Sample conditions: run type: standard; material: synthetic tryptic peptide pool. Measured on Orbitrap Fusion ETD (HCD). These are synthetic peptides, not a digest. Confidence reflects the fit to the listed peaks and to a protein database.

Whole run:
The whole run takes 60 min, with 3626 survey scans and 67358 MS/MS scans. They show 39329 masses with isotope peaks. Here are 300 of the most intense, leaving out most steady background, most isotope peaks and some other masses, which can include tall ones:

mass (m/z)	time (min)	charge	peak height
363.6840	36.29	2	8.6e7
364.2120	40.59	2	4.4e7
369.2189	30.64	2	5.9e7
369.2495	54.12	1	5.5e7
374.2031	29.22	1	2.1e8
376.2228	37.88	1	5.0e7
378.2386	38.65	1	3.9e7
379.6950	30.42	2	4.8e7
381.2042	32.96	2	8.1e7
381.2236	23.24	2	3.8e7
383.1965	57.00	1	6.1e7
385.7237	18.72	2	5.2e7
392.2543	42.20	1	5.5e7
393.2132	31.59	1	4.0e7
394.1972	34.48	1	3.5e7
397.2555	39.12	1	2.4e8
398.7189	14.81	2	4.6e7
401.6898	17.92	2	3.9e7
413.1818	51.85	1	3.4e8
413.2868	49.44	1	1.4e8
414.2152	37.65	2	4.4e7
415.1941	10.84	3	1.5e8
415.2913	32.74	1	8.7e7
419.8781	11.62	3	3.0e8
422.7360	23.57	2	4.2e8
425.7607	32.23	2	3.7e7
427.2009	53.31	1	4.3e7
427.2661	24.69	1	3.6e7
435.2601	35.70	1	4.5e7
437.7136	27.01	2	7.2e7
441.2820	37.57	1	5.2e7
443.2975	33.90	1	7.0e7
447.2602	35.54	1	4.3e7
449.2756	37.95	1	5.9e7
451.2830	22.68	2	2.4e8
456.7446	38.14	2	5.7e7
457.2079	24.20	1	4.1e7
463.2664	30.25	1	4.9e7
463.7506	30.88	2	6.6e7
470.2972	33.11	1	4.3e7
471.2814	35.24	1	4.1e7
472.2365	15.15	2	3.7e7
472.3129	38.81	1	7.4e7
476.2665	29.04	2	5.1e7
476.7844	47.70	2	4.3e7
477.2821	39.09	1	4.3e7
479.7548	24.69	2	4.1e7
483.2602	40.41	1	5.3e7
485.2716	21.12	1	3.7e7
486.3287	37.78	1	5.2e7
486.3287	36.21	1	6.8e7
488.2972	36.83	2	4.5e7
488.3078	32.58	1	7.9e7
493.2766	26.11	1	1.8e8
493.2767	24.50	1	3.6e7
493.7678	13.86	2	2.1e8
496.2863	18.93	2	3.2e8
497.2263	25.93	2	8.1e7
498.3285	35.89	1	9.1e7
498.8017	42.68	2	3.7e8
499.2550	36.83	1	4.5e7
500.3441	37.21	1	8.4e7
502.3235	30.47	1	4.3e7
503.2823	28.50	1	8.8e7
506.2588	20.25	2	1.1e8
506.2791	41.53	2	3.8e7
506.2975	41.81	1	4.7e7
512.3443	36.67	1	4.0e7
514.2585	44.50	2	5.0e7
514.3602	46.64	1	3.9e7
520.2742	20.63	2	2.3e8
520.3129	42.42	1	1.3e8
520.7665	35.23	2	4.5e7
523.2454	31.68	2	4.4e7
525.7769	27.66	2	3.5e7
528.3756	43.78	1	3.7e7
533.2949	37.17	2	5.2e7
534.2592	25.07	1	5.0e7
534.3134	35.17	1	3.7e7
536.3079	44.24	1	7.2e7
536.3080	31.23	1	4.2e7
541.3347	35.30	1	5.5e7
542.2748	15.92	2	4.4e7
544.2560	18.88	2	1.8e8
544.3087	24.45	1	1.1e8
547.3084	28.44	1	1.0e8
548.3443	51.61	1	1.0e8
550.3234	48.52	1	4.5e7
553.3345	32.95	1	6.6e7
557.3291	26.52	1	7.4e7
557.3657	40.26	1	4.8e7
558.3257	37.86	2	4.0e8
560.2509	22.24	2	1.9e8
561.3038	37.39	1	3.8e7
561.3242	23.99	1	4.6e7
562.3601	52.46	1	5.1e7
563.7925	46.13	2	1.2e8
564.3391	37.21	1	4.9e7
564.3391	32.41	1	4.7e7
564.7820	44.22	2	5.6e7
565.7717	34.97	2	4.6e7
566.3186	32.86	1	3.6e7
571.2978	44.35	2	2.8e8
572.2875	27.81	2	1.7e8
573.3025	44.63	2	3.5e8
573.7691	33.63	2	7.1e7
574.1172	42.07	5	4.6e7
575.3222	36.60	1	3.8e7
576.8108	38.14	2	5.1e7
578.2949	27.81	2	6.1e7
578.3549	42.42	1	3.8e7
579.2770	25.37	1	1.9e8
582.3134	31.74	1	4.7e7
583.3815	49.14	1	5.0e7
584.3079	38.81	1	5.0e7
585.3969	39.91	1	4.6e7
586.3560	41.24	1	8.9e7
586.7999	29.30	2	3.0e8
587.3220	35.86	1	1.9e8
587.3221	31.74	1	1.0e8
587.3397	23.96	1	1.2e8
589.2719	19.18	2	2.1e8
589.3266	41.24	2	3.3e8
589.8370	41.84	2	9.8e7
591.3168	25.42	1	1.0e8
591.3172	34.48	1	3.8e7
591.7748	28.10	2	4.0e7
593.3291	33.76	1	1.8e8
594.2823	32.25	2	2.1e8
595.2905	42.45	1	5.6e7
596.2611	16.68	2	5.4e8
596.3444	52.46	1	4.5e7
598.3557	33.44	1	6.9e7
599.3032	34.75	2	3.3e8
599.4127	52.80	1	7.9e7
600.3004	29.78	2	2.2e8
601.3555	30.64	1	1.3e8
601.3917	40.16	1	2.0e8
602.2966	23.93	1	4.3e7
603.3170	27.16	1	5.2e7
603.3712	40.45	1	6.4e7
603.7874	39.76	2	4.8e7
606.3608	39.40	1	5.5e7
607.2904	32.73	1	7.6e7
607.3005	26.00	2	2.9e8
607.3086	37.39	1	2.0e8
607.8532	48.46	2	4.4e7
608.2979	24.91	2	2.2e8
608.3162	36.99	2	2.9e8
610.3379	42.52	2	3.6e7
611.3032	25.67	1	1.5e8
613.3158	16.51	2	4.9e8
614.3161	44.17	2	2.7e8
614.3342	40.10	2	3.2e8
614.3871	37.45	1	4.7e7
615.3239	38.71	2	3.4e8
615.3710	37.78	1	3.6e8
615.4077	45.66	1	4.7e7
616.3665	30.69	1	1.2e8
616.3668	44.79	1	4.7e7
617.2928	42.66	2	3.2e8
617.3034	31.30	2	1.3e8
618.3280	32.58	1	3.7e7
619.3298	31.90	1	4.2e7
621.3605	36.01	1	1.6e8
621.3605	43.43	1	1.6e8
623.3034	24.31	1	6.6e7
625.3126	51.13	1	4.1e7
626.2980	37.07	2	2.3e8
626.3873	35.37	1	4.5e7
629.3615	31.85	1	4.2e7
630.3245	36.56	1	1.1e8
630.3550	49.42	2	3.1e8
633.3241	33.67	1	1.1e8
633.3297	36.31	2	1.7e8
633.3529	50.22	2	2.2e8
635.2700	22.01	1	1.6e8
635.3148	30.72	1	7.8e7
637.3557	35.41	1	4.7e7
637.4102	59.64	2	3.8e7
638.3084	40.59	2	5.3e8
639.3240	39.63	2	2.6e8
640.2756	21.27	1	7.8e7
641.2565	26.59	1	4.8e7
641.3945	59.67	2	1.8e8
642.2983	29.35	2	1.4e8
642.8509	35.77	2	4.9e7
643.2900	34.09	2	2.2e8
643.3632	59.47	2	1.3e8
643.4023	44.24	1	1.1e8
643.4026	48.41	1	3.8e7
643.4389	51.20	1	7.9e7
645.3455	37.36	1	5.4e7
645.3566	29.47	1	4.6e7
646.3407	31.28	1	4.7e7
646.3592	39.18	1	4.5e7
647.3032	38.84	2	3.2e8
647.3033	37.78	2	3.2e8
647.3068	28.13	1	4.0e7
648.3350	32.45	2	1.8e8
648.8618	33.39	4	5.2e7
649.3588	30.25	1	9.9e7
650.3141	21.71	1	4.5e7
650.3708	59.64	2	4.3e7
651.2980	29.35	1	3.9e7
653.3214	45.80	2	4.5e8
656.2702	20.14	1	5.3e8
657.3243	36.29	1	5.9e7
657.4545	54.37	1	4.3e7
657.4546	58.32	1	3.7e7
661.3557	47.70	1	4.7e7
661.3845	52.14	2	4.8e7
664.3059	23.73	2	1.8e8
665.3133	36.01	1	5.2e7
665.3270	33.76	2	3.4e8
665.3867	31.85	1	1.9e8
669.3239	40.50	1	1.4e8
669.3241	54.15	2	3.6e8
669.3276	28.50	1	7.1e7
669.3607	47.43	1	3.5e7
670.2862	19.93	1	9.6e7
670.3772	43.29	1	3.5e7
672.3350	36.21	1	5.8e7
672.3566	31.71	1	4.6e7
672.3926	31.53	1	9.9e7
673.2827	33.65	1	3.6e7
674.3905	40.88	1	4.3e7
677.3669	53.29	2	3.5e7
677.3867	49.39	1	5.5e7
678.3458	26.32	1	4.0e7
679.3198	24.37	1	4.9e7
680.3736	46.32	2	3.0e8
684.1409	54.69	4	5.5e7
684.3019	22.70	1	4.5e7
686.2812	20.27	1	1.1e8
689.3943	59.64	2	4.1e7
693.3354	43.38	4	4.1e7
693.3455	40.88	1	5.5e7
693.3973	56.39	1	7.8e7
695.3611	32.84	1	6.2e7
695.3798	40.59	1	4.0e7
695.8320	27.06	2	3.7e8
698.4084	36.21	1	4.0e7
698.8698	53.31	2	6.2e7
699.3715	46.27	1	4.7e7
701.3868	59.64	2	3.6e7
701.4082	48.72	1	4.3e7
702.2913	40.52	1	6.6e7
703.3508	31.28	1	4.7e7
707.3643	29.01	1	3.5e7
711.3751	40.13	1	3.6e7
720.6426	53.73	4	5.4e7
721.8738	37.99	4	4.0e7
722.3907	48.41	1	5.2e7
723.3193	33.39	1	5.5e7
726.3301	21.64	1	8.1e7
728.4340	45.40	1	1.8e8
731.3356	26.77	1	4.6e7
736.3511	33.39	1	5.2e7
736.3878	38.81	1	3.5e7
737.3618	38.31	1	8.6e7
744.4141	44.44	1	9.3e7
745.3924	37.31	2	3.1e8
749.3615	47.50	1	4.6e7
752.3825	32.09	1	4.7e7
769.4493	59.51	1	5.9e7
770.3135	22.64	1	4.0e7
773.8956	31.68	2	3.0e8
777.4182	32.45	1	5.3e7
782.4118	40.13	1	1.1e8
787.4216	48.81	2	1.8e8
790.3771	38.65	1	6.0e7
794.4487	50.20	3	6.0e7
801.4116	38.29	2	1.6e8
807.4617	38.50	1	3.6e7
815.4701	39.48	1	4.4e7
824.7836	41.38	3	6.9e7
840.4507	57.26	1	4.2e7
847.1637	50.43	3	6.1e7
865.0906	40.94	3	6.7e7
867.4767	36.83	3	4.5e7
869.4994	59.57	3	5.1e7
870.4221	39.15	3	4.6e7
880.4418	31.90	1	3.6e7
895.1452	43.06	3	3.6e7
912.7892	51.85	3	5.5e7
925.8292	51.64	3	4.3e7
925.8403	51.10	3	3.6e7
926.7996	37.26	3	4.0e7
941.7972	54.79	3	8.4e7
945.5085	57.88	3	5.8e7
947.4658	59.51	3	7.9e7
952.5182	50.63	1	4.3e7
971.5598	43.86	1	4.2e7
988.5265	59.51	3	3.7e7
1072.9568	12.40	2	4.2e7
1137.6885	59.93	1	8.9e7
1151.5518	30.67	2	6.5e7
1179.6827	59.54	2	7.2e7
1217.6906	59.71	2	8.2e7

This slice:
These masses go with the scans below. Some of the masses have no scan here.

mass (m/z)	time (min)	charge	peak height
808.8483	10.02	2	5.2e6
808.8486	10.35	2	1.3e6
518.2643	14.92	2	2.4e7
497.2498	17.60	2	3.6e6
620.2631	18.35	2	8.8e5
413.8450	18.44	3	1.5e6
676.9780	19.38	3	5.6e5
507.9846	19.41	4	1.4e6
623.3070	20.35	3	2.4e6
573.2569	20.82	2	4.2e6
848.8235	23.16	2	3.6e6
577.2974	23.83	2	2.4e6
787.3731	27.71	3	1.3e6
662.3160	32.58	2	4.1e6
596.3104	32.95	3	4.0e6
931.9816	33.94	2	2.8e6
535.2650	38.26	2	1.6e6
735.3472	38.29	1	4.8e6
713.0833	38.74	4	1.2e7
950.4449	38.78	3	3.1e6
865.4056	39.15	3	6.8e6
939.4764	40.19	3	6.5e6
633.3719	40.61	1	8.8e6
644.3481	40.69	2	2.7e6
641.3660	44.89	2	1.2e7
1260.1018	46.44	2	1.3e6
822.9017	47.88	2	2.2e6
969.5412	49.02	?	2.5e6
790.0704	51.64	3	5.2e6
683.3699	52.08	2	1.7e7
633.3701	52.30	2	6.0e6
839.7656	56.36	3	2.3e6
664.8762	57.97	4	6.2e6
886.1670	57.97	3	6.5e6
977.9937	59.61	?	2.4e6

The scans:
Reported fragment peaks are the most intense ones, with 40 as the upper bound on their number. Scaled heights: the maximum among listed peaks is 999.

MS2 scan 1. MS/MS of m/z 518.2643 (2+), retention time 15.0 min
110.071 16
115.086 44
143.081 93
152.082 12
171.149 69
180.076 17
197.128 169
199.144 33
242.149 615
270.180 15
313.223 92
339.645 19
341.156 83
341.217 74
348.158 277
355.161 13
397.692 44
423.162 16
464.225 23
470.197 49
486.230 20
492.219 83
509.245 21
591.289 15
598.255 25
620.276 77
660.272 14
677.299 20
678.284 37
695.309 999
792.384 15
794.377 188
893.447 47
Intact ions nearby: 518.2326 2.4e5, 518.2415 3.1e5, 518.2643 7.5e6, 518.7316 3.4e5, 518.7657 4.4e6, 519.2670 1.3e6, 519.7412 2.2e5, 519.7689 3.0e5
Likeliest peptide: AAVVPQEHQG
Posterior probability: 99%
Ions assigned: 695.309 [y6]; 242.149 [b3]; 348.158 [y6++]; 794.377 [y7]; 197.128 [internal VP]; 143.081 [b2]; 313.223 [a4]; 341.156 [y3]; 492.219 [internal PQEH]; 620.276 [internal PQEHQ]; 341.217 [b4]; 171.149 [internal VV-CO]; 470.197 [y4]; 893.447 [y8]; 397.692 [y7++]; 115.086 [a2]; 678.284 [y6-NH3]; 199.144 [internal VV]; 598.255 [y5]; 677.299 [y6-H2O]; 339.645 [y6-NH3++]; 110.071 [imm(H)]; 270.180 [internal AVV]; 355.161 [internal PQE]

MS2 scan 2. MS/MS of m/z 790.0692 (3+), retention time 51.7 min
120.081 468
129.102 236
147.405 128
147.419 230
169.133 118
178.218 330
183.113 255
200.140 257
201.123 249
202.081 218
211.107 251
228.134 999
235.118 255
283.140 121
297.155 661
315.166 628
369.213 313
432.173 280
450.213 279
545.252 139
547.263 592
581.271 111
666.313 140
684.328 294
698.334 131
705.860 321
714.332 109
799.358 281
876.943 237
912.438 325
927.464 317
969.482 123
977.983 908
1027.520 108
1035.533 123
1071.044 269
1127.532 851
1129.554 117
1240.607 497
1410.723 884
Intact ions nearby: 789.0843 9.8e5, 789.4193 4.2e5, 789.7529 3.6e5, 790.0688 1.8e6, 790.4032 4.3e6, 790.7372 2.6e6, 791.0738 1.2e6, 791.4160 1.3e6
Likeliest peptide: INSVTTDNIGLLSQLDHPHFF
Posterior probability: 99%
Ions assigned: 228.134 [b2]; 977.983 [y17++]; 1410.723 [y12]; 1127.532 [y9]; 297.155 [b3-H2O]; 315.166 [b3]; 547.263 [y4]; 1240.607 [y10]; 120.081 [imm(F)]; 912.438 [y7]; 705.860 [y12++]; 927.464 [y16++]; 684.328 [y5]; 799.358 [y6]; 432.173 [internal TTDN]; 450.213 [y3]; 1071.044 [y19++]; 200.140 [a2]; 235.118 [internal HP]; 183.113 [internal VT-H2O]; 211.107 [b2-NH3]; 201.123 [internal VT]; 876.943 [y15++]; 202.081 [internal NS]; 969.482 [y17-NH3++]; 714.332 [b7-NH3]; 1027.520 [y18++]

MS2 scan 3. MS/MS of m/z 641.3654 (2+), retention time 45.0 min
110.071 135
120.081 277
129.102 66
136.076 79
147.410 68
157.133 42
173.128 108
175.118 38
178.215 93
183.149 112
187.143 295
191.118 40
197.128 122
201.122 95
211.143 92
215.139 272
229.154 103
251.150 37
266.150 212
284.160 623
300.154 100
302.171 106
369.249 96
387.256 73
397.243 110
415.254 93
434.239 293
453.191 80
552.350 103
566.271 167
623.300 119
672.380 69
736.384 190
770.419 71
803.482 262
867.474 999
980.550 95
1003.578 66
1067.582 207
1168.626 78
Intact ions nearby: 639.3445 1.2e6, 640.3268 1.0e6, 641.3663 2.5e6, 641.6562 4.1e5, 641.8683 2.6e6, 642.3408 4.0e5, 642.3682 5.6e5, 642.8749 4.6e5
Likeliest peptide: ITSLPAM[Oxidation]HLGLL
Posterior probability: 99%
Ions assigned: 284.160 [b3-H2O]; 187.143 [a2]; 434.239 [b8++]; 215.139 [b2]; 803.482 [y8-CH4SO]; 1067.582 [y10]; 566.271 [internal PAM[Oxidation]HL]; 110.071 [imm(H)]; 197.128 [b2-H2O]; 623.300 [internal PAM[Oxidation]HLG]; 183.149 [internal LP-CO]; 397.243 [b4-H2O]; 173.128 [internal SL-CO]; 302.171 [b3]; 552.350 [y5]; 201.122 [internal SL]; 980.550 [b9]; 415.254 [b4]; 211.143 [internal LP]; 453.191 [internal PAM[Oxidation]H]; 1168.626 [y11]; 387.256 [a4]; 770.419 [y7]; 251.150 [internal HL]

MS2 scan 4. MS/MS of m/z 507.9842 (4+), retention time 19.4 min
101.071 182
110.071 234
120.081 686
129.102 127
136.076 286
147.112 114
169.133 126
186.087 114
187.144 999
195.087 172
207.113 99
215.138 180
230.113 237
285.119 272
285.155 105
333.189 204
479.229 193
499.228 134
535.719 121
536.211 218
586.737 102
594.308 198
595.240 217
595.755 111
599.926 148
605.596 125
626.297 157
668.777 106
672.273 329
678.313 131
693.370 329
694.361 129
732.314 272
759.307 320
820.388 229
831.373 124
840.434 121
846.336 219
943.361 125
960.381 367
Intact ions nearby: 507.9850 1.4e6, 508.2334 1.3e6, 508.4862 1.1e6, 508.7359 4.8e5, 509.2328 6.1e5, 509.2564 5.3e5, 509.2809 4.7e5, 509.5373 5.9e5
Likeliest peptide: TIGHGQVFTQNSSYSHHE
Posterior probability: 99%
Ions assigned: 187.144 [a2]; 120.081 [imm(F)]; 960.381 [y8]; 672.273 [y5]; 693.370 [b7]; 759.307 [y6]; 136.076 [imm(Y)]; 285.119 [y2]; 230.113 [internal TQ]; 110.071 [imm(H)]; 846.336 [y7]; 536.211 [y9-NH3++]; 595.240 [y10++]; 594.308 [b6]; 101.071 [imm(Q)]; 215.138 [b2]; 195.087 [internal GH]; 694.361 [b7 13C]; 605.596 [y16+++]; 943.361 [y8-NH3]; 535.719 [y9-H2O++]; 840.434 [b8]; 186.087 [internal GQ]; 668.777 [y11++]; 285.155 [internal GQV]; 586.737 [y10-NH3++]

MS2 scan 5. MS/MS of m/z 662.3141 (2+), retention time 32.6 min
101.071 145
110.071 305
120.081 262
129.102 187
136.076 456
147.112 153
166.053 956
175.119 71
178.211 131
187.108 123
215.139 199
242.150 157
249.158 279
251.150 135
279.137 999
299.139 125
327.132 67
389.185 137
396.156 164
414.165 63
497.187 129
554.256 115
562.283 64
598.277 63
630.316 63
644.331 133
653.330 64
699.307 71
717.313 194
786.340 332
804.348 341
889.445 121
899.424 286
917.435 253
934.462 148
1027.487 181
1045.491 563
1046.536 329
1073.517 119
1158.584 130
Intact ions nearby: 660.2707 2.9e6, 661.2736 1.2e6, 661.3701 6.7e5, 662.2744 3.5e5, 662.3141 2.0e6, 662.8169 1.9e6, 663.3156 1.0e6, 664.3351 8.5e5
Likeliest peptide: LSHDTYSLQLM[Oxidation]
Posterior probability: 99%
Ions assigned: 279.137 [y2]; 166.053 [y1]; 1045.491 [b9]; 136.076 [imm(Y)]; 804.348 [b7]; 786.340 [b7-H2O]; 110.071 [imm(H)]; 899.424 [b8-H2O]; 917.435 [b8]; 215.139 [y2-CH4SO]; 717.313 [b6]; 1027.487 [b9-H2O]; 242.150 [internal LQ]; 101.071 [imm(Q)]; 389.185 [y3-H2O]; 1158.584 [b10]; 889.445 [a8]; 554.256 [b5]; 699.307 [b6-H2O]; 630.316 [parent-CH4SO++]

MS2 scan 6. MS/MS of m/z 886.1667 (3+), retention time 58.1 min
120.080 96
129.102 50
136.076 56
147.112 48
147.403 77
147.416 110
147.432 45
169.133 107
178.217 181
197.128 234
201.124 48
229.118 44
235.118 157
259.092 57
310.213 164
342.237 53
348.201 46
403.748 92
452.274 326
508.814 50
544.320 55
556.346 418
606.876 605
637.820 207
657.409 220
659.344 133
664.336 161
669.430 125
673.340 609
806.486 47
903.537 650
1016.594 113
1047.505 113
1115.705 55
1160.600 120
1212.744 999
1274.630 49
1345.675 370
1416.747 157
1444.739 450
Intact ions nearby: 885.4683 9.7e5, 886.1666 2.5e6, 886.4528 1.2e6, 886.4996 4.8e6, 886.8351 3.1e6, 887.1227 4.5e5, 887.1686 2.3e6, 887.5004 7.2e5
Likeliest peptide: EESGFLREVLNAVPVLPHIPALAGK
Posterior probability: 99%
Ions assigned: 1212.744 [y12]; 903.537 [y9]; 673.340 [b12++]; 606.876 [y12++]; 1444.739 [b13]; 556.346 [y6]; 1345.675 [b12]; 452.274 [y9++]; 197.128 [internal VP]; 657.409 [internal PVLPHI]; 637.820 [b11++]; 310.213 [internal PVL]; 664.336 [b12-H2O++]; 235.118 [internal PH]; 1416.747 [a13]; 669.430 [y7]; 1160.600 [b10]; 1047.505 [b9]; 169.133 [internal VP-CO]; 120.080 [imm(F)]; 403.748 [y8++]; 259.092 [b2]; 544.320 [internal PVLPH]; 1115.705 [y11]; 508.814 [y10++]; 129.102 [y1-H2O]; 1274.630 [b11]; 201.124 [internal EV-CO]; 147.112 [y1]; 806.486 [y8]; 348.201 [internal LPH]; 229.118 [internal EV]

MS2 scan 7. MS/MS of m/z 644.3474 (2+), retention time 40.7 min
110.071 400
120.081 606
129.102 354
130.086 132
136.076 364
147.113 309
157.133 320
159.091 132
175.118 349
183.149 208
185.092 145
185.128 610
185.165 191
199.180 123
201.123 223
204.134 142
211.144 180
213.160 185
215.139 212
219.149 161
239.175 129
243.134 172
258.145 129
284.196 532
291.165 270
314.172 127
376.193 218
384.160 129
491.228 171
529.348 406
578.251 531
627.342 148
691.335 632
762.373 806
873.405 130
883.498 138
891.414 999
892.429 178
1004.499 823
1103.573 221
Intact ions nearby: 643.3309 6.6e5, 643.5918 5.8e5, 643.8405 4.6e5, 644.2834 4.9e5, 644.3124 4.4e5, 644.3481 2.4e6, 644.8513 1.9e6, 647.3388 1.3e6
Likeliest peptide: LAVLEALSDSNR
Posterior probability: 99%
Ions assigned: 891.414 [y8]; 1004.499 [y9]; 762.373 [y7]; 691.335 [y6]; 185.128 [b2]; 284.196 [b3]; 578.251 [y5]; 175.118 [y1]; 157.133 [a2]; 201.123 [internal LS]; 1103.573 [y10]; 376.193 [y3]; 215.139 [internal LE-CO]; 185.165 [internal VL-CO]; 213.160 [internal VL]; 892.429 [y8 13C]; 243.134 [internal LE]; 873.405 [y8-H2O]; 314.172 [internal LEA]

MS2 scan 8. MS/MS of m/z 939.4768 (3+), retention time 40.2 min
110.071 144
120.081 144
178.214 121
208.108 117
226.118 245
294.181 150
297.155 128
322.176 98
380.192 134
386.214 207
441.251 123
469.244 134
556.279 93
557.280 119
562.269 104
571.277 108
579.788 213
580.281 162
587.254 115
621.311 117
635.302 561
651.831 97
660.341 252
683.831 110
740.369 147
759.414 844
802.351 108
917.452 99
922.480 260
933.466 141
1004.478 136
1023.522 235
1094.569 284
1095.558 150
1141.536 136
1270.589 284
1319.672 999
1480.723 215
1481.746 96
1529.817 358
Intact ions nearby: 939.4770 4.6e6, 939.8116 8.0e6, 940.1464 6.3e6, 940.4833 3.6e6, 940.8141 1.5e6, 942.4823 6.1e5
Likeliest peptide: QPIFSQYASHQPLPQATYPYLPNR
Posterior probability: 90%
Ions assigned: 1319.672 [y11]; 759.414 [y6]; 635.302 [b11-H2O++]; 1529.817 [y13]; 1094.569 [y9]; 1270.589 [b11-NH3]; 922.480 [y7]; 660.341 [y11++]; 226.118 [b2]; 1023.522 [y8]; 1480.723 [b13-NH3]; 386.214 [y3]; 580.281 [b10++]; 1095.558 [y9 13C]; 740.369 [b13-H2O++]; 110.071 [imm(H)]; 120.081 [imm(F)]; 933.466 [parent-H2O+++]; 1141.536 [b10-H2O]; 1004.478 [b9-H2O]; 469.244 [b4-NH3]; 297.155 [internal PQA]; 208.108 [b2-H2O]; 683.831 [b12-H2O++]; 571.277 [b10-H2O++]; 917.452 [b8-H2O]; 322.176 [b3-NH3]; 651.831 [y11-NH3++]; 1481.746 [b13-NH3 13C]; 556.279 [b5-NH3]

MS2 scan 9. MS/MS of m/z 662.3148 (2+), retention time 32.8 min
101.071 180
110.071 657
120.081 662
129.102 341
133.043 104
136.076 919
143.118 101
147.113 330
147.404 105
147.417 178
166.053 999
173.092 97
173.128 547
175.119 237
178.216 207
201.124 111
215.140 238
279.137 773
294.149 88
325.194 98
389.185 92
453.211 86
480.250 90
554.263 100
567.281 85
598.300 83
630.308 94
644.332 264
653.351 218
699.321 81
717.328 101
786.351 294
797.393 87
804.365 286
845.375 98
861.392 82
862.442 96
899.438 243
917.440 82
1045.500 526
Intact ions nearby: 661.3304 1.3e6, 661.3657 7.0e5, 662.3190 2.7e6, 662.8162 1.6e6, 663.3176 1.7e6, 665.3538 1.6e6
Same precursor as scan 5 and at about the same time. Recurring here: that scan's b5, b6, b7, b8, b9, y1 and y2.
Likeliest peptide: LSHDTYSLQLM[Oxidation]
Posterior probability: 99%
Ions assigned: 166.053 [y1]; 136.076 [imm(Y)]; 279.137 [y2]; 110.071 [imm(H)]; 173.128 [a2]; 1045.500 [b9]; 786.351 [b7-H2O]; 804.365 [b7]; 899.438 [b8-H2O]; 215.140 [y2-CH4SO]; 101.071 [imm(Q)]; 201.124 [b2]; 717.328 [b6]; 554.263 [b5]; 389.185 [y3-H2O]; 453.211 [b4]; 917.440 [b8]; 699.321 [b6-H2O]

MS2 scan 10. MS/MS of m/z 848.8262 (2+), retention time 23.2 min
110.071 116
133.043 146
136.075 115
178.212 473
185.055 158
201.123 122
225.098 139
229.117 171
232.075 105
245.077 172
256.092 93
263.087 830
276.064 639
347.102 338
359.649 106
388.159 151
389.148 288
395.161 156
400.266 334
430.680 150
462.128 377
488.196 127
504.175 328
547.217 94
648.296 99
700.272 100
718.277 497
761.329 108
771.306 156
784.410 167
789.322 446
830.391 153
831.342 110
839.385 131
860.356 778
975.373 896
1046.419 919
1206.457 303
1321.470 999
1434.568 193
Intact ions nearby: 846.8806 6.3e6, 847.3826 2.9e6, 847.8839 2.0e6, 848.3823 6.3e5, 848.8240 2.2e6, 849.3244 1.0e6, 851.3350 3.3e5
Likeliest peptide: HSYSQDAADAC[Carbamidomethyl]DIDE
Posterior probability: 99%
Ions assigned: 1321.470 [b12]; 1046.419 [b10]; 975.373 [b9]; 263.087 [y2]; 860.356 [b8]; 276.064 [internal C[Carbamidomethyl]D]; 718.277 [b6]; 789.322 [b7]; 462.128 [internal DAC[Carbamidomethyl]D]; 347.102 [internal DAC[Carbamidomethyl]]; 504.175 [internal C[Carbamidomethyl]DID]; 1206.457 [b11]; 389.148 [internal C[Carbamidomethyl]DI]; 1434.568 [b13]; 245.077 [y2-H2O]; 229.117 [internal DI]; 771.306 [b7-H2O]; 395.161 [b7++]; 388.159 [b3]; 430.680 [b8++]; 133.043 [imm(C(cam))]; 225.098 [b2]; 488.196 [b9++]; 201.123 [internal DI-CO]; 110.071 [imm(H)]; 136.075 [imm(Y)]; 761.329 [a7]; 232.075 [internal AC[Carbamidomethyl]]; 700.272 [b6-H2O]

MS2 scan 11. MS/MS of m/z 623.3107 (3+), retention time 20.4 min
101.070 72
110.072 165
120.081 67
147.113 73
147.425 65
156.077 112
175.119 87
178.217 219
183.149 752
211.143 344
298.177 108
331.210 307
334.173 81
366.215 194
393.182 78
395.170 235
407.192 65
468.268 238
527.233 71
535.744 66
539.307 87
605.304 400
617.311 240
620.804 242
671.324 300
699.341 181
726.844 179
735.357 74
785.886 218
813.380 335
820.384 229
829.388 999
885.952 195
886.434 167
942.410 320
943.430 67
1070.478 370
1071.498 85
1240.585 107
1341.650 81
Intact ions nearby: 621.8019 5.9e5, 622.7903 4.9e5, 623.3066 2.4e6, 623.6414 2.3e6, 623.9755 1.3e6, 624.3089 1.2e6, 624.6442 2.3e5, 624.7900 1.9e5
Likeliest peptide: PLSTQTGIQENC[Carbamidomethyl]AHGVR
Posterior probability: 90%
Ions assigned: 829.388 [y15++]; 183.149 [a2]; 1070.478 [y9]; 211.143 [b2]; 813.380 [y7]; 942.410 [y8]; 331.210 [y3]; 671.324 [y12++]; 620.804 [y11++]; 617.311 [parent-H2O+++]; 468.268 [y4]; 820.384 [y15-H2O++]; 785.886 [y14++]; 885.952 [y16++]; 699.341 [y6]; 726.844 [y13-NH3++]; 110.072 [imm(H)]; 298.177 [b3]; 1240.585 [y11]; 175.119 [y1]; 539.307 [y5]; 1071.498 [y9 13C]; 1341.650 [y12]; 735.357 [y13++]; 101.070 [imm(Q)]; 527.233 [y9-NH3++]; 535.744 [y9++]; 407.192 [y7++]

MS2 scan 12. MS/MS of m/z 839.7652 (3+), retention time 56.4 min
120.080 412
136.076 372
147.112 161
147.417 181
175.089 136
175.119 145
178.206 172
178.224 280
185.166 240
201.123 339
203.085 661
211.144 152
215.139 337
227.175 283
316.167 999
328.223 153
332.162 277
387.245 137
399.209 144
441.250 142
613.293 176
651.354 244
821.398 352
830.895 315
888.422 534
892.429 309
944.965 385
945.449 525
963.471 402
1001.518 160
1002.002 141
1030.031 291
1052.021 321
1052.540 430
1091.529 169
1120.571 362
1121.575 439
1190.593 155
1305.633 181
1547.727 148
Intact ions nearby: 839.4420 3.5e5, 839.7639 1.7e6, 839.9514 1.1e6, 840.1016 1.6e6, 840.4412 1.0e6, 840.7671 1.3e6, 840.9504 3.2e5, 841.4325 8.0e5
Likeliest peptide: MALVTLLVENGADVQAAAHGDFFK
Posterior probability: 99%
Ions assigned: 316.167 [b3]; 203.085 [b2]; 888.422 [y17++]; 945.449 [y9-H2O]; 1052.540 [y20++ 13C]; 120.080 [imm(F)]; 963.471 [y9]; 944.965 [y18++]; 821.398 [y7]; 201.123 [internal VT]; 215.139 [internal TL]; 1052.021 [y20++]; 892.429 [y8]; 1030.031 [b21-H2O++]; 227.175 [internal LL]; 1305.633 [y12]; 613.293 [y5]; 1091.529 [y10]; 147.112 [y1]; 1001.518 [y19++]; 1190.593 [y11]; 328.223 [internal TLL]; 1547.727 [y15]; 441.250 [y3]; 175.089 [a2]

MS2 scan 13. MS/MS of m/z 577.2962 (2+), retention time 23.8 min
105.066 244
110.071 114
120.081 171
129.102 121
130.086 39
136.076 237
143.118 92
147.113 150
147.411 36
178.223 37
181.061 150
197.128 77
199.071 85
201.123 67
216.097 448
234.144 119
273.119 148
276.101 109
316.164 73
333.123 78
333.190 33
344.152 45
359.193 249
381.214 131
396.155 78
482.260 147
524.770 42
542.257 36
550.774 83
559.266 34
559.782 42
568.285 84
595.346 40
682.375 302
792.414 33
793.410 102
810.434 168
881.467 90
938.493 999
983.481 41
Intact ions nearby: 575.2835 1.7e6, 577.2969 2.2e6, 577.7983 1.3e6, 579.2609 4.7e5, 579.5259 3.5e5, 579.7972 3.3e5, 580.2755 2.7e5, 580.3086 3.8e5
Likeliest peptide: SQGAQSLTFSK
Posterior probability: 99%
Ions assigned: 938.493 [y9]; 216.097 [b2]; 682.375 [y6]; 120.081 [imm(F)]; 810.434 [y7]; 147.113 [y1]; 273.119 [b3]; 482.260 [y4]; 381.214 [y3]; 129.102 [y1-H2O]; 234.144 [y2]; 793.410 [y7-NH3]; 881.467 [y8]; 199.071 [b2-NH3]; 568.285 [parent-H2O++]; 316.164 [a4]; 201.123 [internal SL]; 344.152 [b4]; 524.770 [y10-H2O++]; 595.346 [y5]; 130.086 [y1-NH3]

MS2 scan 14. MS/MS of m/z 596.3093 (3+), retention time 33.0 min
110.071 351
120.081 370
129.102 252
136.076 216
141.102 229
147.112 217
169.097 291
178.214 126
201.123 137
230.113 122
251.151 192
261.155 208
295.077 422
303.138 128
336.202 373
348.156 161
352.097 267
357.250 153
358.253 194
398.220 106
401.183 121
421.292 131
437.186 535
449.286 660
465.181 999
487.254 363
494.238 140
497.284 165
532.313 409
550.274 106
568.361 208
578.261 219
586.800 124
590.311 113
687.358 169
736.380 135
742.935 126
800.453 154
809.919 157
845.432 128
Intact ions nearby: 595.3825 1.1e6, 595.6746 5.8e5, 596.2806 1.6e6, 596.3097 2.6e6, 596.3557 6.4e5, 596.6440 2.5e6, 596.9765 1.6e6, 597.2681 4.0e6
Likeliest peptide: PAFTQAAYHLTVPENK
Posterior probability: 99%
Ions assigned: 120.081 [imm(F)]; 487.254 [y4]; 110.071 [imm(H)]; 169.097 [b2]; 129.102 [y1-H2O]; 141.102 [a2]; 147.112 [y1]; 136.076 [imm(Y)]; 261.155 [y2]; 687.358 [b7]; 809.919 [y14++]; 800.453 [y7]; 494.238 [b9++]; 736.380 [y13++]; 845.432 [y15++]; 590.311 [parent-H2O+++]

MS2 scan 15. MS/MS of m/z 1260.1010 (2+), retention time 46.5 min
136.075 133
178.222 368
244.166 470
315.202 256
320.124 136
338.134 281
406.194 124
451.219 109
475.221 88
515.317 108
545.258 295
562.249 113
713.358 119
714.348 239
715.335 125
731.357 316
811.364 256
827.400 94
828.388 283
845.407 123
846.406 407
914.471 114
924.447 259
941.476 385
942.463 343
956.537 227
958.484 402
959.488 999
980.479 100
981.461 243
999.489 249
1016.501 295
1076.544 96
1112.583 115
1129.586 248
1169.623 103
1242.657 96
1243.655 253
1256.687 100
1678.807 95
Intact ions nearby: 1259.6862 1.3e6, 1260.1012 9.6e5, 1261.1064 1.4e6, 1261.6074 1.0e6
Likeliest peptide: SSYLEYVSC[Carbamidomethyl]SSSGGVGGDVLSLAPK
Posterior probability: 90%
Ions assigned: 244.166 [y2]; 338.134 [b3]; 315.202 [y3]; 956.537 [y10]; 320.124 [b3-H2O]; 136.075 [imm(Y)]; 406.194 [internal YLE]; 562.249 [b5-H2O]; 451.219 [b4]; 515.317 [y5]; 1256.687 [y14]

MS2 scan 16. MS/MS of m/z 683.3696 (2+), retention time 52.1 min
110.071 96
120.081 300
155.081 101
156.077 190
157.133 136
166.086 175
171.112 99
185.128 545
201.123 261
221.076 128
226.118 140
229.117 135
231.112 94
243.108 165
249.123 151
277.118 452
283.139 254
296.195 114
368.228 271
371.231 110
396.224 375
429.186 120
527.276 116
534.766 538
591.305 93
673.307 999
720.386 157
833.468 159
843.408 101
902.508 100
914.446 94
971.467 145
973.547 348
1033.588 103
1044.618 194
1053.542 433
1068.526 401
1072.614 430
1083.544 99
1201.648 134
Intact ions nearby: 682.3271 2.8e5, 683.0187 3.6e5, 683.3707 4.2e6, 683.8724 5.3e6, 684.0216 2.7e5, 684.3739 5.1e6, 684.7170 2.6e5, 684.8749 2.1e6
Likeliest peptide: LALPGAGIPFWSH
Posterior probability: 99%
Ions assigned: 673.307 [y5]; 185.128 [b2]; 534.766 [y10++]; 1068.526 [y10]; 396.224 [internal PGAGI]; 120.081 [imm(F)]; 283.139 [internal PGAG]; 156.077 [y1]; 243.108 [y2]; 971.467 [y9]; 226.118 [internal PGA]; 157.133 [a2]; 429.186 [y3]; 843.408 [y7]; 155.081 [internal PG]; 171.112 [internal GI]; 110.071 [imm(H)]; 914.446 [y8]; 591.305 [y11++]

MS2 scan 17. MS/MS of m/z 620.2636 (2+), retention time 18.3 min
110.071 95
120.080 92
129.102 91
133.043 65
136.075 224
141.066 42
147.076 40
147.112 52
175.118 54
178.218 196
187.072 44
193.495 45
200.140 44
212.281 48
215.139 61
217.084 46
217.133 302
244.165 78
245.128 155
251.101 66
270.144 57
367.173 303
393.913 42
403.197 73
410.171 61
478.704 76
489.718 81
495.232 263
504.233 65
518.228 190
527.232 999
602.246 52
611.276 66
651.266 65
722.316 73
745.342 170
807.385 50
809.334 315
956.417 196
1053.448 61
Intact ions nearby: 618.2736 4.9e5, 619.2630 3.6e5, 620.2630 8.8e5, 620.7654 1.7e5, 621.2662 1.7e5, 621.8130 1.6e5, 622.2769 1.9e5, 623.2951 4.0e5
Likeliest peptide: ADPFSAM[Oxidation]HPGHG
Posterior probability: 99%
Ions assigned: 527.232 [y10++]; 809.334 [y8]; 367.173 [y4]; 217.133 [internal PF-CO]; 495.232 [y10-CH4SO++]; 956.417 [y9]; 518.228 [b5]; 745.342 [y8-CH4SO]; 245.128 [internal PF]; 110.071 [imm(H)]; 120.080 [imm(F)]; 478.704 [y9++]; 722.316 [y7]; 403.197 [internal PFSA]; 611.276 [parent-H2O++]; 504.233 [y5]; 651.266 [y6]; 1053.448 [y10]; 187.072 [b2]

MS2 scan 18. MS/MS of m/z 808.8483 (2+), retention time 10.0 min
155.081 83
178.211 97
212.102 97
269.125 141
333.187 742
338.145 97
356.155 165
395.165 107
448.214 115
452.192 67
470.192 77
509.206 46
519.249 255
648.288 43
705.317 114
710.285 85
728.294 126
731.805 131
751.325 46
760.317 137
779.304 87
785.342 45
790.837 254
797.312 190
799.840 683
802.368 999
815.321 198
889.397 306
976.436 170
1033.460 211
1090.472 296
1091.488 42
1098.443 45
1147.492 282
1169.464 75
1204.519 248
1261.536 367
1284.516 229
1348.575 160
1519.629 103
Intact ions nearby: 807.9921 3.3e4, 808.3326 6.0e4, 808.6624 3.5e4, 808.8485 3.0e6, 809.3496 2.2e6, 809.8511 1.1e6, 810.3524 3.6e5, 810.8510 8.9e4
Likeliest peptide: PGGGSGGGGGSSPGEADTGR
Posterior probability: 99%
Ions assigned: 802.368 [y8]; 333.187 [y3]; 799.840 [parent-H2O++]; 1261.536 [y15]; 889.397 [y9]; 1090.472 [y12]; 1147.492 [y13]; 519.249 [y5]; 1204.519 [y14]; 1284.516 [b17]; 1033.460 [y11]; 815.321 [b12]; 797.312 [b12-H2O]; 976.436 [y10]; 356.155 [b5]; 1348.575 [y16]; 269.125 [b4]; 760.317 [y19++]; 731.805 [y18++]; 728.294 [b11]; 448.214 [y4]; 705.317 [y7]; 395.165 [b6-H2O]; 1519.629 [y19]; 338.145 [b5-H2O]; 212.102 [b3]; 710.285 [b11-H2O]; 155.081 [b2]; 470.192 [b7]; 1169.464 [b16]; 452.192 [b7-H2O]; 509.206 [b8-H2O]; 751.325 [y19-H2O++]; 785.342 [y8-NH3]; 1098.443 [b15]; 648.288 [y6]; 1091.488 [y12 13C]

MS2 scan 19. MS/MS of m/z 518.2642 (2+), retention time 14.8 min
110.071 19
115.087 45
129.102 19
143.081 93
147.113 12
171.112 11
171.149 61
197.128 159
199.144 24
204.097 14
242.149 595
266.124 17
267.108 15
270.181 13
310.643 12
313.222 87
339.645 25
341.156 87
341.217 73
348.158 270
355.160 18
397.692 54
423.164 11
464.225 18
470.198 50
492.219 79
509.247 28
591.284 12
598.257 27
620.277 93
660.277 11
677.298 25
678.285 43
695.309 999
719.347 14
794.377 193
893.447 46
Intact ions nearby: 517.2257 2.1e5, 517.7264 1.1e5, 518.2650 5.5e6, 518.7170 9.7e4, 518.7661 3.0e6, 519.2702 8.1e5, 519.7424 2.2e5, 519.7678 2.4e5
The same precursor as scan 1 and at about the same time. The peaks in common include scan 1's y3, y4, y5, y6, y6++, y7, y7++ and y8.
Likeliest peptide: AAVVPQEHQG
Posterior probability: 99%
Ions assigned: 695.309 [y6]; 242.149 [b3]; 348.158 [y6++]; 794.377 [y7]; 197.128 [internal VP]; 620.277 [internal PQEHQ]; 143.081 [b2]; 313.222 [a4]; 341.156 [y3]; 492.219 [internal PQEH]; 341.217 [b4]; 171.149 [internal VV-CO]; 397.692 [y7++]; 470.198 [y4]; 893.447 [y8]; 115.087 [a2]; 678.285 [y6-NH3]; 598.257 [y5]; 339.645 [y6-NH3++]; 677.298 [y6-H2O]; 199.144 [internal VV]; 110.071 [imm(H)]; 355.160 [internal PQE]; 266.124 [internal HQ]; 267.108 [internal EH]; 204.097 [y2]; 270.181 [internal AVV]; 171.112 [internal AV]

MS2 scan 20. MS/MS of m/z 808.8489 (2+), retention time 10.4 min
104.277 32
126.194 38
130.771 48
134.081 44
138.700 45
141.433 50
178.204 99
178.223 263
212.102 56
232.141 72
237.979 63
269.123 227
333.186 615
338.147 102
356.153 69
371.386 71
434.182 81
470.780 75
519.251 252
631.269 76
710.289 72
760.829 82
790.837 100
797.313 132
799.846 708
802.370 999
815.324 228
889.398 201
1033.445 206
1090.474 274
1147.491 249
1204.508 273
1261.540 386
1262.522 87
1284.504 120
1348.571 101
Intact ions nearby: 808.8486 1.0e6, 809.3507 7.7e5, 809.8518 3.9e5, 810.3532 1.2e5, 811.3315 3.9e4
The same precursor as scan 18 and at about the same time. Shared peaks include scan 18's y8, y9, y11, y12, y13, y14, y15 and y16.
Likeliest peptide: PGGGSGGGGGSSPGEADTGR
Posterior probability: 99%
Ions assigned: 802.370 [y8]; 799.846 [parent-H2O++]; 333.186 [y3]; 1261.540 [y15]; 1090.474 [y12]; 1204.508 [y14]; 519.251 [y5]; 1147.491 [y13]; 815.324 [b12]; 269.123 [b4]; 1033.445 [y11]; 889.398 [y9]; 797.313 [b12-H2O]; 1284.504 [b17]; 338.147 [b5-H2O]; 1348.571 [y16]; 1262.522 [y15 13C]; 631.269 [y15++]; 232.141 [y2]; 710.289 [b11-H2O]; 356.153 [b5]; 212.102 [b3]

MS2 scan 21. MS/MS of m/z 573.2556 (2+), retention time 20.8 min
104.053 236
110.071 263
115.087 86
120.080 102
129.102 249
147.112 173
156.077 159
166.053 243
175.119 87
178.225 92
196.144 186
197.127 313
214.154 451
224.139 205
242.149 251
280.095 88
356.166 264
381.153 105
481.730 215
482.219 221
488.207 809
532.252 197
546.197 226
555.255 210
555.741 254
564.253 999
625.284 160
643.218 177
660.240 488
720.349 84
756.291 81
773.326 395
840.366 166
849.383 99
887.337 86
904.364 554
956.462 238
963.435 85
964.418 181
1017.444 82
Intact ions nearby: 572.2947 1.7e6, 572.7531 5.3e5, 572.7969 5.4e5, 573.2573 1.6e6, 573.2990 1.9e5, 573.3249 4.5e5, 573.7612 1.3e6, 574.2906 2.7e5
Likeliest peptide: QLMINHENM[Oxidation]
Posterior probability: 99%
Ions assigned: 564.253 [parent-H2O++]; 904.364 [y7]; 660.240 [y5]; 214.154 [a2]; 773.326 [y6]; 356.166 [b3-NH3]; 110.071 [imm(H)]; 242.149 [b2]; 166.053 [y1]; 104.053 [imm(M)]; 546.197 [y4]; 482.219 [b8-NH3++]; 481.730 [b8-H2O++]; 224.139 [b2-H2O]; 643.218 [y5-NH3]; 840.366 [y7-CH4SO]; 381.153 [internal NHE]; 849.383 [b7-NH3]; 280.095 [y2]; 887.337 [y7-NH3]; 963.435 [b8-NH3]; 720.349 [b6-NH3]; 1017.444 [y8]; 756.291 [y6-NH3]

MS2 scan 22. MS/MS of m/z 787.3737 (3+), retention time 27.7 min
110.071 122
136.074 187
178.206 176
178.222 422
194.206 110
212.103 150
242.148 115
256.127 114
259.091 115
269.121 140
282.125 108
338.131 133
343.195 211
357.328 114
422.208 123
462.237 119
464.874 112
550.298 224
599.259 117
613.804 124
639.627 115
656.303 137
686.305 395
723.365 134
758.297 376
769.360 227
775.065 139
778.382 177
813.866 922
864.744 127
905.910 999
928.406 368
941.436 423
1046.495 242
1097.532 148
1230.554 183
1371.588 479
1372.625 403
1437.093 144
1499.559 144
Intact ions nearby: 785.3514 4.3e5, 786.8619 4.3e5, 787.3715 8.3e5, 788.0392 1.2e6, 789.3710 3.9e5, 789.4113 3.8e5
Likeliest peptide: GPNPLAPSPSAPSTSAGLGDC[Carbamidomethyl]NHR
Posterior probability: 90%
Ions assigned: 905.910 [y18++]; 813.866 [y16++]; 1371.588 [y13]; 941.436 [y19++]; 686.305 [y13++]; 758.297 [y6]; 928.406 [y8]; 1046.495 [y21++]; 550.298 [b6]; 212.103 [internal PN]; 269.121 [b3]; 110.071 [imm(H)]; 462.237 [b5-NH3]; 242.148 [internal AGL]; 256.127 [internal APS]

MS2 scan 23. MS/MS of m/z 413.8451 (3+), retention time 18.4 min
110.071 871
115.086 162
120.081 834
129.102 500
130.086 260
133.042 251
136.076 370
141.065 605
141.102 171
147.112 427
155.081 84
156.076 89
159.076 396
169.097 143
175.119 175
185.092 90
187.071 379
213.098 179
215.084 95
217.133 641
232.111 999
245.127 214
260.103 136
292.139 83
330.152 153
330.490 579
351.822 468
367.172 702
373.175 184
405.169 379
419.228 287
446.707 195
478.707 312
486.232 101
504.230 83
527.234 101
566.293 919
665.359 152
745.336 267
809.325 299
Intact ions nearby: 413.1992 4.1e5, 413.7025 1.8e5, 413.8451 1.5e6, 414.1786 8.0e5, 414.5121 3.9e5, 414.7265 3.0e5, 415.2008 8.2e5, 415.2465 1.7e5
Same neutral mass as scan 17, in a different charge state and at about the same time. Shared peaks include that scan's b2, y4, y5, y8, y9++ and y10++.
Likeliest peptide: ADPFSAM[Oxidation]HPGHG
Posterior probability: 99%
Ions assigned: 110.071 [imm(H)]; 120.081 [imm(F)]; 367.172 [y4]; 351.822 [y10+++]; 159.076 [a2]; 187.071 [b2]; 405.169 [y8++]; 478.707 [y9++]; 809.325 [y8]; 745.336 [y8-CH4SO]; 446.707 [y9-CH4SO++]; 373.175 [y8-CH4SO++]; 213.098 [y2]; 527.234 [y10++]; 292.139 [internal HPG]; 504.230 [y5]

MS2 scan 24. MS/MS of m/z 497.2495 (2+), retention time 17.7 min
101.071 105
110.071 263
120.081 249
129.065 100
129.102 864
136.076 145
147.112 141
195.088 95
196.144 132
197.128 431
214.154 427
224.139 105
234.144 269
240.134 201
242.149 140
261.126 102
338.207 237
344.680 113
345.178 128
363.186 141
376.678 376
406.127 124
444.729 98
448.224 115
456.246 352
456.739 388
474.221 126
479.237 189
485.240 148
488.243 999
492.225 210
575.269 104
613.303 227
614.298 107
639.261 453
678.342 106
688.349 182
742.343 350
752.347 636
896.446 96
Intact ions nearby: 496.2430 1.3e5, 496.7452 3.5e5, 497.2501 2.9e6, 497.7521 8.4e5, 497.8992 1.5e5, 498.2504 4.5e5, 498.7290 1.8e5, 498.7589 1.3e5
Likeliest peptide: QILM[Oxidation]EEKS
Posterior probability: 99%
Ions assigned: 488.243 [parent-H2O++]; 752.347 [y6]; 639.261 [y5]; 214.154 [a2]; 376.678 [y6++]; 742.343 [b6-H2O]; 234.144 [y2]; 338.207 [b3-NH3]; 613.303 [b5-H2O]; 492.225 [y4]; 688.349 [y6-CH4SO]; 485.240 [b4-NH3]; 363.186 [y3]; 242.149 [b2]; 345.178 [y3-H2O]; 474.221 [y4-H2O]; 406.127 [internal M[Oxidation]EE]; 344.680 [y6-CH4SO++]; 614.298 [b5-H2O 13C]; 224.139 [b2-H2O]; 101.071 [a1]; 575.269 [y5-CH4SO]; 261.126 [internal LM[Oxidation]]; 444.729 [b7++]

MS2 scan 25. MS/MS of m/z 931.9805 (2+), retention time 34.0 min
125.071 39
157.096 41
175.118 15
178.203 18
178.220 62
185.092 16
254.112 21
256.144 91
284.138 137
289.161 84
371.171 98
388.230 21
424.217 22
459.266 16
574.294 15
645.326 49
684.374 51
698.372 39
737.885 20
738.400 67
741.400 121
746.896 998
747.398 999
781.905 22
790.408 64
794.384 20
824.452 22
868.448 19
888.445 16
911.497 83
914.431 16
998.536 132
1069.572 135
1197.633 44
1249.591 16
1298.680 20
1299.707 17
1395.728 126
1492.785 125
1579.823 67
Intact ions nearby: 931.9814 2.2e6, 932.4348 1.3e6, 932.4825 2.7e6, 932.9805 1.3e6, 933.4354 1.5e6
Likeliest peptide: PWSPPTQASGLGPQAVGGR
Posterior probability: 99%
Ions assigned: 747.398 [y16++ 13C]; 746.896 [y16++]; 284.138 [b2]; 1069.572 [y12]; 998.536 [y11]; 1395.728 [y15]; 1492.785 [y16]; 741.400 [y8]; 371.171 [b3]; 256.144 [a2]; 289.161 [y3]; 911.497 [y10]; 1579.823 [y17]; 790.408 [y17++]; 684.374 [y7]; 1197.633 [y13]; 157.096 [internal VG]; 698.372 [y15++]; 781.905 [y17-NH3++]; 424.217 [internal PPTQ]; 388.230 [y4]; 794.384 [b7]; 1298.680 [y14]; 737.885 [y16-H2O++]; 459.266 [y5]; 185.092 [internal SP]; 175.118 [y1]

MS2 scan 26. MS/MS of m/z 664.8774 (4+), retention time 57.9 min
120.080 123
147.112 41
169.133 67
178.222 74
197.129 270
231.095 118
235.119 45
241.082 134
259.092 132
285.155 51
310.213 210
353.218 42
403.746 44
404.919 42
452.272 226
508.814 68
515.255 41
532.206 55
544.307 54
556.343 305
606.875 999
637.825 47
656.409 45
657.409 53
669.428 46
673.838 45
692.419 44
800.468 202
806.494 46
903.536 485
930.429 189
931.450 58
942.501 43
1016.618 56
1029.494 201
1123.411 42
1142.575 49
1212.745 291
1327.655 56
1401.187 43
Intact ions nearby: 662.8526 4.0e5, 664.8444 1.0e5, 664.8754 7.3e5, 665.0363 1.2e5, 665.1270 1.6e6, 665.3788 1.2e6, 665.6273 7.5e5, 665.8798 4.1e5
Same neutral mass as scan 6, in a different charge state and at about the same time. Shared peaks include scan 6's y7, y8, y8++, y9, y9++, y10++, y12 and y12++.
Likeliest peptide: EESGFLREVLNAVPVLPHIPALAGK
Posterior probability: 90%
Ions assigned: 606.875 [y12++]; 903.536 [y9]; 556.343 [y6]; 1212.745 [y12]; 197.129 [internal VP]; 452.272 [y9++]; 310.213 [internal PVL]; 1029.494 [b9-H2O]; 930.429 [b8-H2O]; 241.082 [b2-H2O]; 259.092 [b2]; 120.080 [imm(F)]; 231.095 [a2]; 508.814 [y10++]; 169.133 [internal VP-CO]; 1016.618 [y10]; 1327.655 [b12-H2O]; 532.206 [b5-H2O]; 657.409 [internal PVLPHI]; 285.155 [internal NAV]; 1142.575 [b10-H2O]; 637.825 [b11++]; 669.428 [y7]; 806.494 [y8]; 656.409 [y13++]; 235.119 [internal PH]; 403.746 [y8++]; 404.919 [y12+++]; 353.218 [internal PALA]; 515.255 [b9-H2O++]; 147.112 [y1]

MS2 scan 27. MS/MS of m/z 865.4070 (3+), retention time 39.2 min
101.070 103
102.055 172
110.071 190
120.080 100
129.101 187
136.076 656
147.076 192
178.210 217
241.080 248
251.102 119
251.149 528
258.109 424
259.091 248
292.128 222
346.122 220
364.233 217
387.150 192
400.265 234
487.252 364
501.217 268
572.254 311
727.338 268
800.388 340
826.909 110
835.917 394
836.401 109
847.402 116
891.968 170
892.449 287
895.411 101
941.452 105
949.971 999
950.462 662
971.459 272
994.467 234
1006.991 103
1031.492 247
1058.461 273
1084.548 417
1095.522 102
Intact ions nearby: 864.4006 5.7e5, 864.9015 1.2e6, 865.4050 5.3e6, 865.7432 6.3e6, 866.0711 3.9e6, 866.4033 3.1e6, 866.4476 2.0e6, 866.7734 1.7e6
Likeliest peptide: LHIDM[Oxidation]TPFLKESGNALDYQEEAG
Posterior probability: 99%
Ions assigned: 949.971 [b17++]; 950.462 [b17++ 13C]; 136.076 [imm(Y)]; 251.149 [b2]; 258.109 [y3-H2O]; 1084.548 [b9]; 835.917 [b15++]; 800.388 [b14++]; 892.449 [b16++]; 1058.461 [y19++]; 971.459 [b8]; 727.338 [b6]; 241.080 [internal EE-H2O]; 259.091 [internal EE]; 1031.492 [b18++]; 292.128 [internal YQ]; 364.233 [b3]; 147.076 [y2]; 387.150 [y4-H2O]; 110.071 [imm(H)]; 102.055 [imm(E)]; 826.909 [b15-H2O++]; 941.452 [b17-NH3++]; 101.070 [imm(Q)]; 1095.522 [b19++]; 120.080 [imm(F)]

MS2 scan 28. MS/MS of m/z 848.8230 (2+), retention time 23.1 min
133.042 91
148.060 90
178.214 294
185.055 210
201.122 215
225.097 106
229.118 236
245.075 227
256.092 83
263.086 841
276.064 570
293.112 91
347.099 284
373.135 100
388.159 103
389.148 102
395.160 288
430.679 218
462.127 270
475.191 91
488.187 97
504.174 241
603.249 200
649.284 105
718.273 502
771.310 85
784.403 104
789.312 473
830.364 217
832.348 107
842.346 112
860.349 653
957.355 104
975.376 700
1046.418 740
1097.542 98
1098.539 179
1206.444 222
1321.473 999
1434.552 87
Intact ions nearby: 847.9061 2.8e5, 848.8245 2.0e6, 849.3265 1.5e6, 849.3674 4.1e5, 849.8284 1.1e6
Same precursor as scan 10 and at about the same time. The peaks in common include scan 10's b8++, b9, b9++, b10, b11, b12, b13 and y2.
Likeliest peptide: HSYSQDAADAC[Carbamidomethyl]DIDE
Posterior probability: 99%
Ions assigned: 1321.473 [b12]; 263.086 [y2]; 1046.418 [b10]; 975.376 [b9]; 860.349 [b8]; 276.064 [internal C[Carbamidomethyl]D]; 718.273 [b6]; 789.312 [b7]; 395.160 [b7++]; 347.099 [internal DAC[Carbamidomethyl]]; 462.127 [internal DAC[Carbamidomethyl]D]; 504.174 [internal C[Carbamidomethyl]DID]; 229.118 [internal DI]; 245.075 [y2-H2O]; 1206.444 [b11]; 430.679 [b8++]; 201.122 [internal DI-CO]; 603.249 [b5]; 842.346 [b8-H2O]; 832.348 [a8]; 225.097 [b2]; 388.159 [b3]; 389.148 [internal C[Carbamidomethyl]DI]; 373.135 [internal DAAD]; 488.187 [b9++]; 475.191 [b4]; 133.042 [imm(C(cam))]; 148.060 [y1]; 1434.552 [b13]; 771.310 [b7-H2O]

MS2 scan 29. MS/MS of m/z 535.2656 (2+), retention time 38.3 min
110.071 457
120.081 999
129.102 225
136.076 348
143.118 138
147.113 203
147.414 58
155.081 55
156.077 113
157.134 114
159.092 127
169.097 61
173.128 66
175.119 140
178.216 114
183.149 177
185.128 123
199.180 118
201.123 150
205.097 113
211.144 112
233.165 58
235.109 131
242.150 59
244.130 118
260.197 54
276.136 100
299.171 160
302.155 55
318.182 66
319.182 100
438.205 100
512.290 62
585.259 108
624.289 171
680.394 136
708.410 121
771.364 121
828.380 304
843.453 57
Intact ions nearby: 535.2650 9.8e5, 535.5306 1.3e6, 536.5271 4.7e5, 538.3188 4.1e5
Likeliest peptide: AGLGFWGHPAG
Posterior probability: 99%
Ions assigned: 120.081 [imm(F)]; 110.071 [imm(H)]; 828.380 [y8]; 624.289 [y6]; 299.171 [b4]; 159.092 [imm(W)]; 771.364 [y7]; 244.130 [y3]; 205.097 [internal GF]; 318.182 [internal LGF]; 169.097 [internal PA]; 242.150 [b3]

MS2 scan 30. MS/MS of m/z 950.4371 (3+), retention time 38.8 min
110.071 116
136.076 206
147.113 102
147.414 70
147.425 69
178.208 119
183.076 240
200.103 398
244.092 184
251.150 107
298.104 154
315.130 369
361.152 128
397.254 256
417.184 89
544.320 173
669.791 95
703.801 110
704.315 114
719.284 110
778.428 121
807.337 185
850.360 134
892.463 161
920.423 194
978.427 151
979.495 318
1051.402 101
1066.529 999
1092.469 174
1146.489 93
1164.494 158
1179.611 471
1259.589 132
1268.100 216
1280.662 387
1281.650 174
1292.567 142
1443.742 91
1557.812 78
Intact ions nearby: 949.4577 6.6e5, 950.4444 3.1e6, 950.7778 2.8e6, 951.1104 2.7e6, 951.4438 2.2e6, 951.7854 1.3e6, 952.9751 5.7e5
Likeliest peptide: AQDPDEGHNSIQNYTISSNSFFHIK
Posterior probability: 90%
Ions assigned: 1066.529 [y9]; 1179.611 [y10]; 200.103 [b2]; 1280.662 [y11]; 315.130 [b3]; 979.495 [y8]; 397.254 [y3]; 183.076 [b2-NH3]; 1268.100 [y22++]; 136.076 [imm(Y)]; 244.092 [internal QD]; 1281.650 [y11 13C]; 544.320 [y4]; 892.463 [y7]; 1164.494 [b11]; 298.104 [b3-NH3]; 1292.567 [b12]; 1259.589 [y22-NH3++]; 778.428 [y6]; 110.071 [imm(H)]; 704.315 [b13++ 13C]; 703.801 [b13++]; 251.150 [internal HI]; 147.113 [y1]; 1051.402 [b10]; 1146.489 [b11-H2O]; 1443.742 [y12]

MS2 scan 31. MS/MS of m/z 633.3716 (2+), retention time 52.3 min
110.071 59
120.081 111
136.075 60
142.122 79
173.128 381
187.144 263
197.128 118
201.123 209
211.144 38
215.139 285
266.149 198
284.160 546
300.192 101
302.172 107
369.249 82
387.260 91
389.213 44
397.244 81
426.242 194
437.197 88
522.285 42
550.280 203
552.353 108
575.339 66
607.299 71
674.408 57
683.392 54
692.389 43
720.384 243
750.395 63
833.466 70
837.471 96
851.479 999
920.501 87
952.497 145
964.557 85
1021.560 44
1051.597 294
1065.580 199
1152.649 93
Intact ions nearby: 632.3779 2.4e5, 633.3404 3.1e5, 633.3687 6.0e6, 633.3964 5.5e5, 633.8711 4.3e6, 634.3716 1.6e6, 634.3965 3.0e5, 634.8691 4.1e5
Against scan 3, the neutral mass is about 15.99 Da lighter. The peaks in common include scan 3's b2, b3 and y5. Shifted by that mass: that scan's b9 to 964.557, y10 to 1051.597, y11 to 1152.649.
Likeliest peptide: ITSLPAMHLGLL
Posterior probability: 90%
Ions assigned: 851.479 [y8]; 284.160 [b3-H2O]; 173.128 [internal SL-CO]; 1051.597 [y10]; 215.139 [b2]; 187.144 [a2]; 201.123 [internal SL]; 550.280 [internal PAMHL]; 197.128 [b2-H2O]; 552.353 [y5]; 302.172 [b3]; 1152.649 [y11]; 437.197 [internal PAMH]; 964.557 [b9]; 397.244 [b4-H2O]; 607.299 [internal PAMHLG]; 110.071 [imm(H)]; 683.392 [y6]; 1021.560 [b10]; 211.144 [internal LP]

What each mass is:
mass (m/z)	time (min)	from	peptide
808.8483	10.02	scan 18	PGGGSGGGGGSSPGEADTGR
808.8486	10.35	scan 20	PGGGSGGGGGSSPGEADTGR
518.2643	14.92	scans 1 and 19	AAVVPQEHQG
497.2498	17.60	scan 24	QILM[Oxidation]EEKS
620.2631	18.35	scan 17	ADPFSAM[Oxidation]HPGHG
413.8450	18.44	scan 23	ADPFSAM[Oxidation]HPGHG
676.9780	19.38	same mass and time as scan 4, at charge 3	TIGHGQVFTQNSSYSHHE
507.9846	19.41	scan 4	TIGHGQVFTQNSSYSHHE
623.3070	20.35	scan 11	PLSTQTGIQENC[Carbamidomethyl]AHGVR
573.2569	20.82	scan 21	QLMINHENM[Oxidation]
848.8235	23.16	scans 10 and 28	HSYSQDAADAC[Carbamidomethyl]DIDE
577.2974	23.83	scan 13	SQGAQSLTFSK
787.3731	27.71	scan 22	GPNPLAPSPSAPSTSAGLGDC[Carbamidomethyl]NHR
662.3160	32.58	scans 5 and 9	LSHDTYSLQLM[Oxidation]
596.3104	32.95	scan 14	PAFTQAAYHLTVPENK
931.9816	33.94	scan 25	PWSPPTQASGLGPQAVGGR
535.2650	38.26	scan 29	AGLGFWGHPAG
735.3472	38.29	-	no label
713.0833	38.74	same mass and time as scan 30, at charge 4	AQDPDEGHNSIQNYTISSNSFFHIK
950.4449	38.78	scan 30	AQDPDEGHNSIQNYTISSNSFFHIK
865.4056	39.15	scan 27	LHIDM[Oxidation]TPFLKESGNALDYQEEAG
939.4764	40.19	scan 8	QPIFSQYASHQPLPQATYPYLPNR
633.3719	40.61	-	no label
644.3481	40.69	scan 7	LAVLEALSDSNR
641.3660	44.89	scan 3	ITSLPAM[Oxidation]HLGLL
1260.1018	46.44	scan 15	SSYLEYVSC[Carbamidomethyl]SSSGGVGGDVLSLAPK
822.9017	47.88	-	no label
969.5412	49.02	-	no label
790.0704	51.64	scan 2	INSVTTDNIGLLSQLDHPHFF
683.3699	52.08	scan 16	LALPGAGIPFWSH
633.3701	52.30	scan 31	ITSLPAMHLGLL
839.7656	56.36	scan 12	MALVTLLVENGADVQAAAHGDFFK
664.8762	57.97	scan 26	EESGFLREVLNAVPVLPHIPALAGK
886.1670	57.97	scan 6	EESGFLREVLNAVPVLPHIPALAGK
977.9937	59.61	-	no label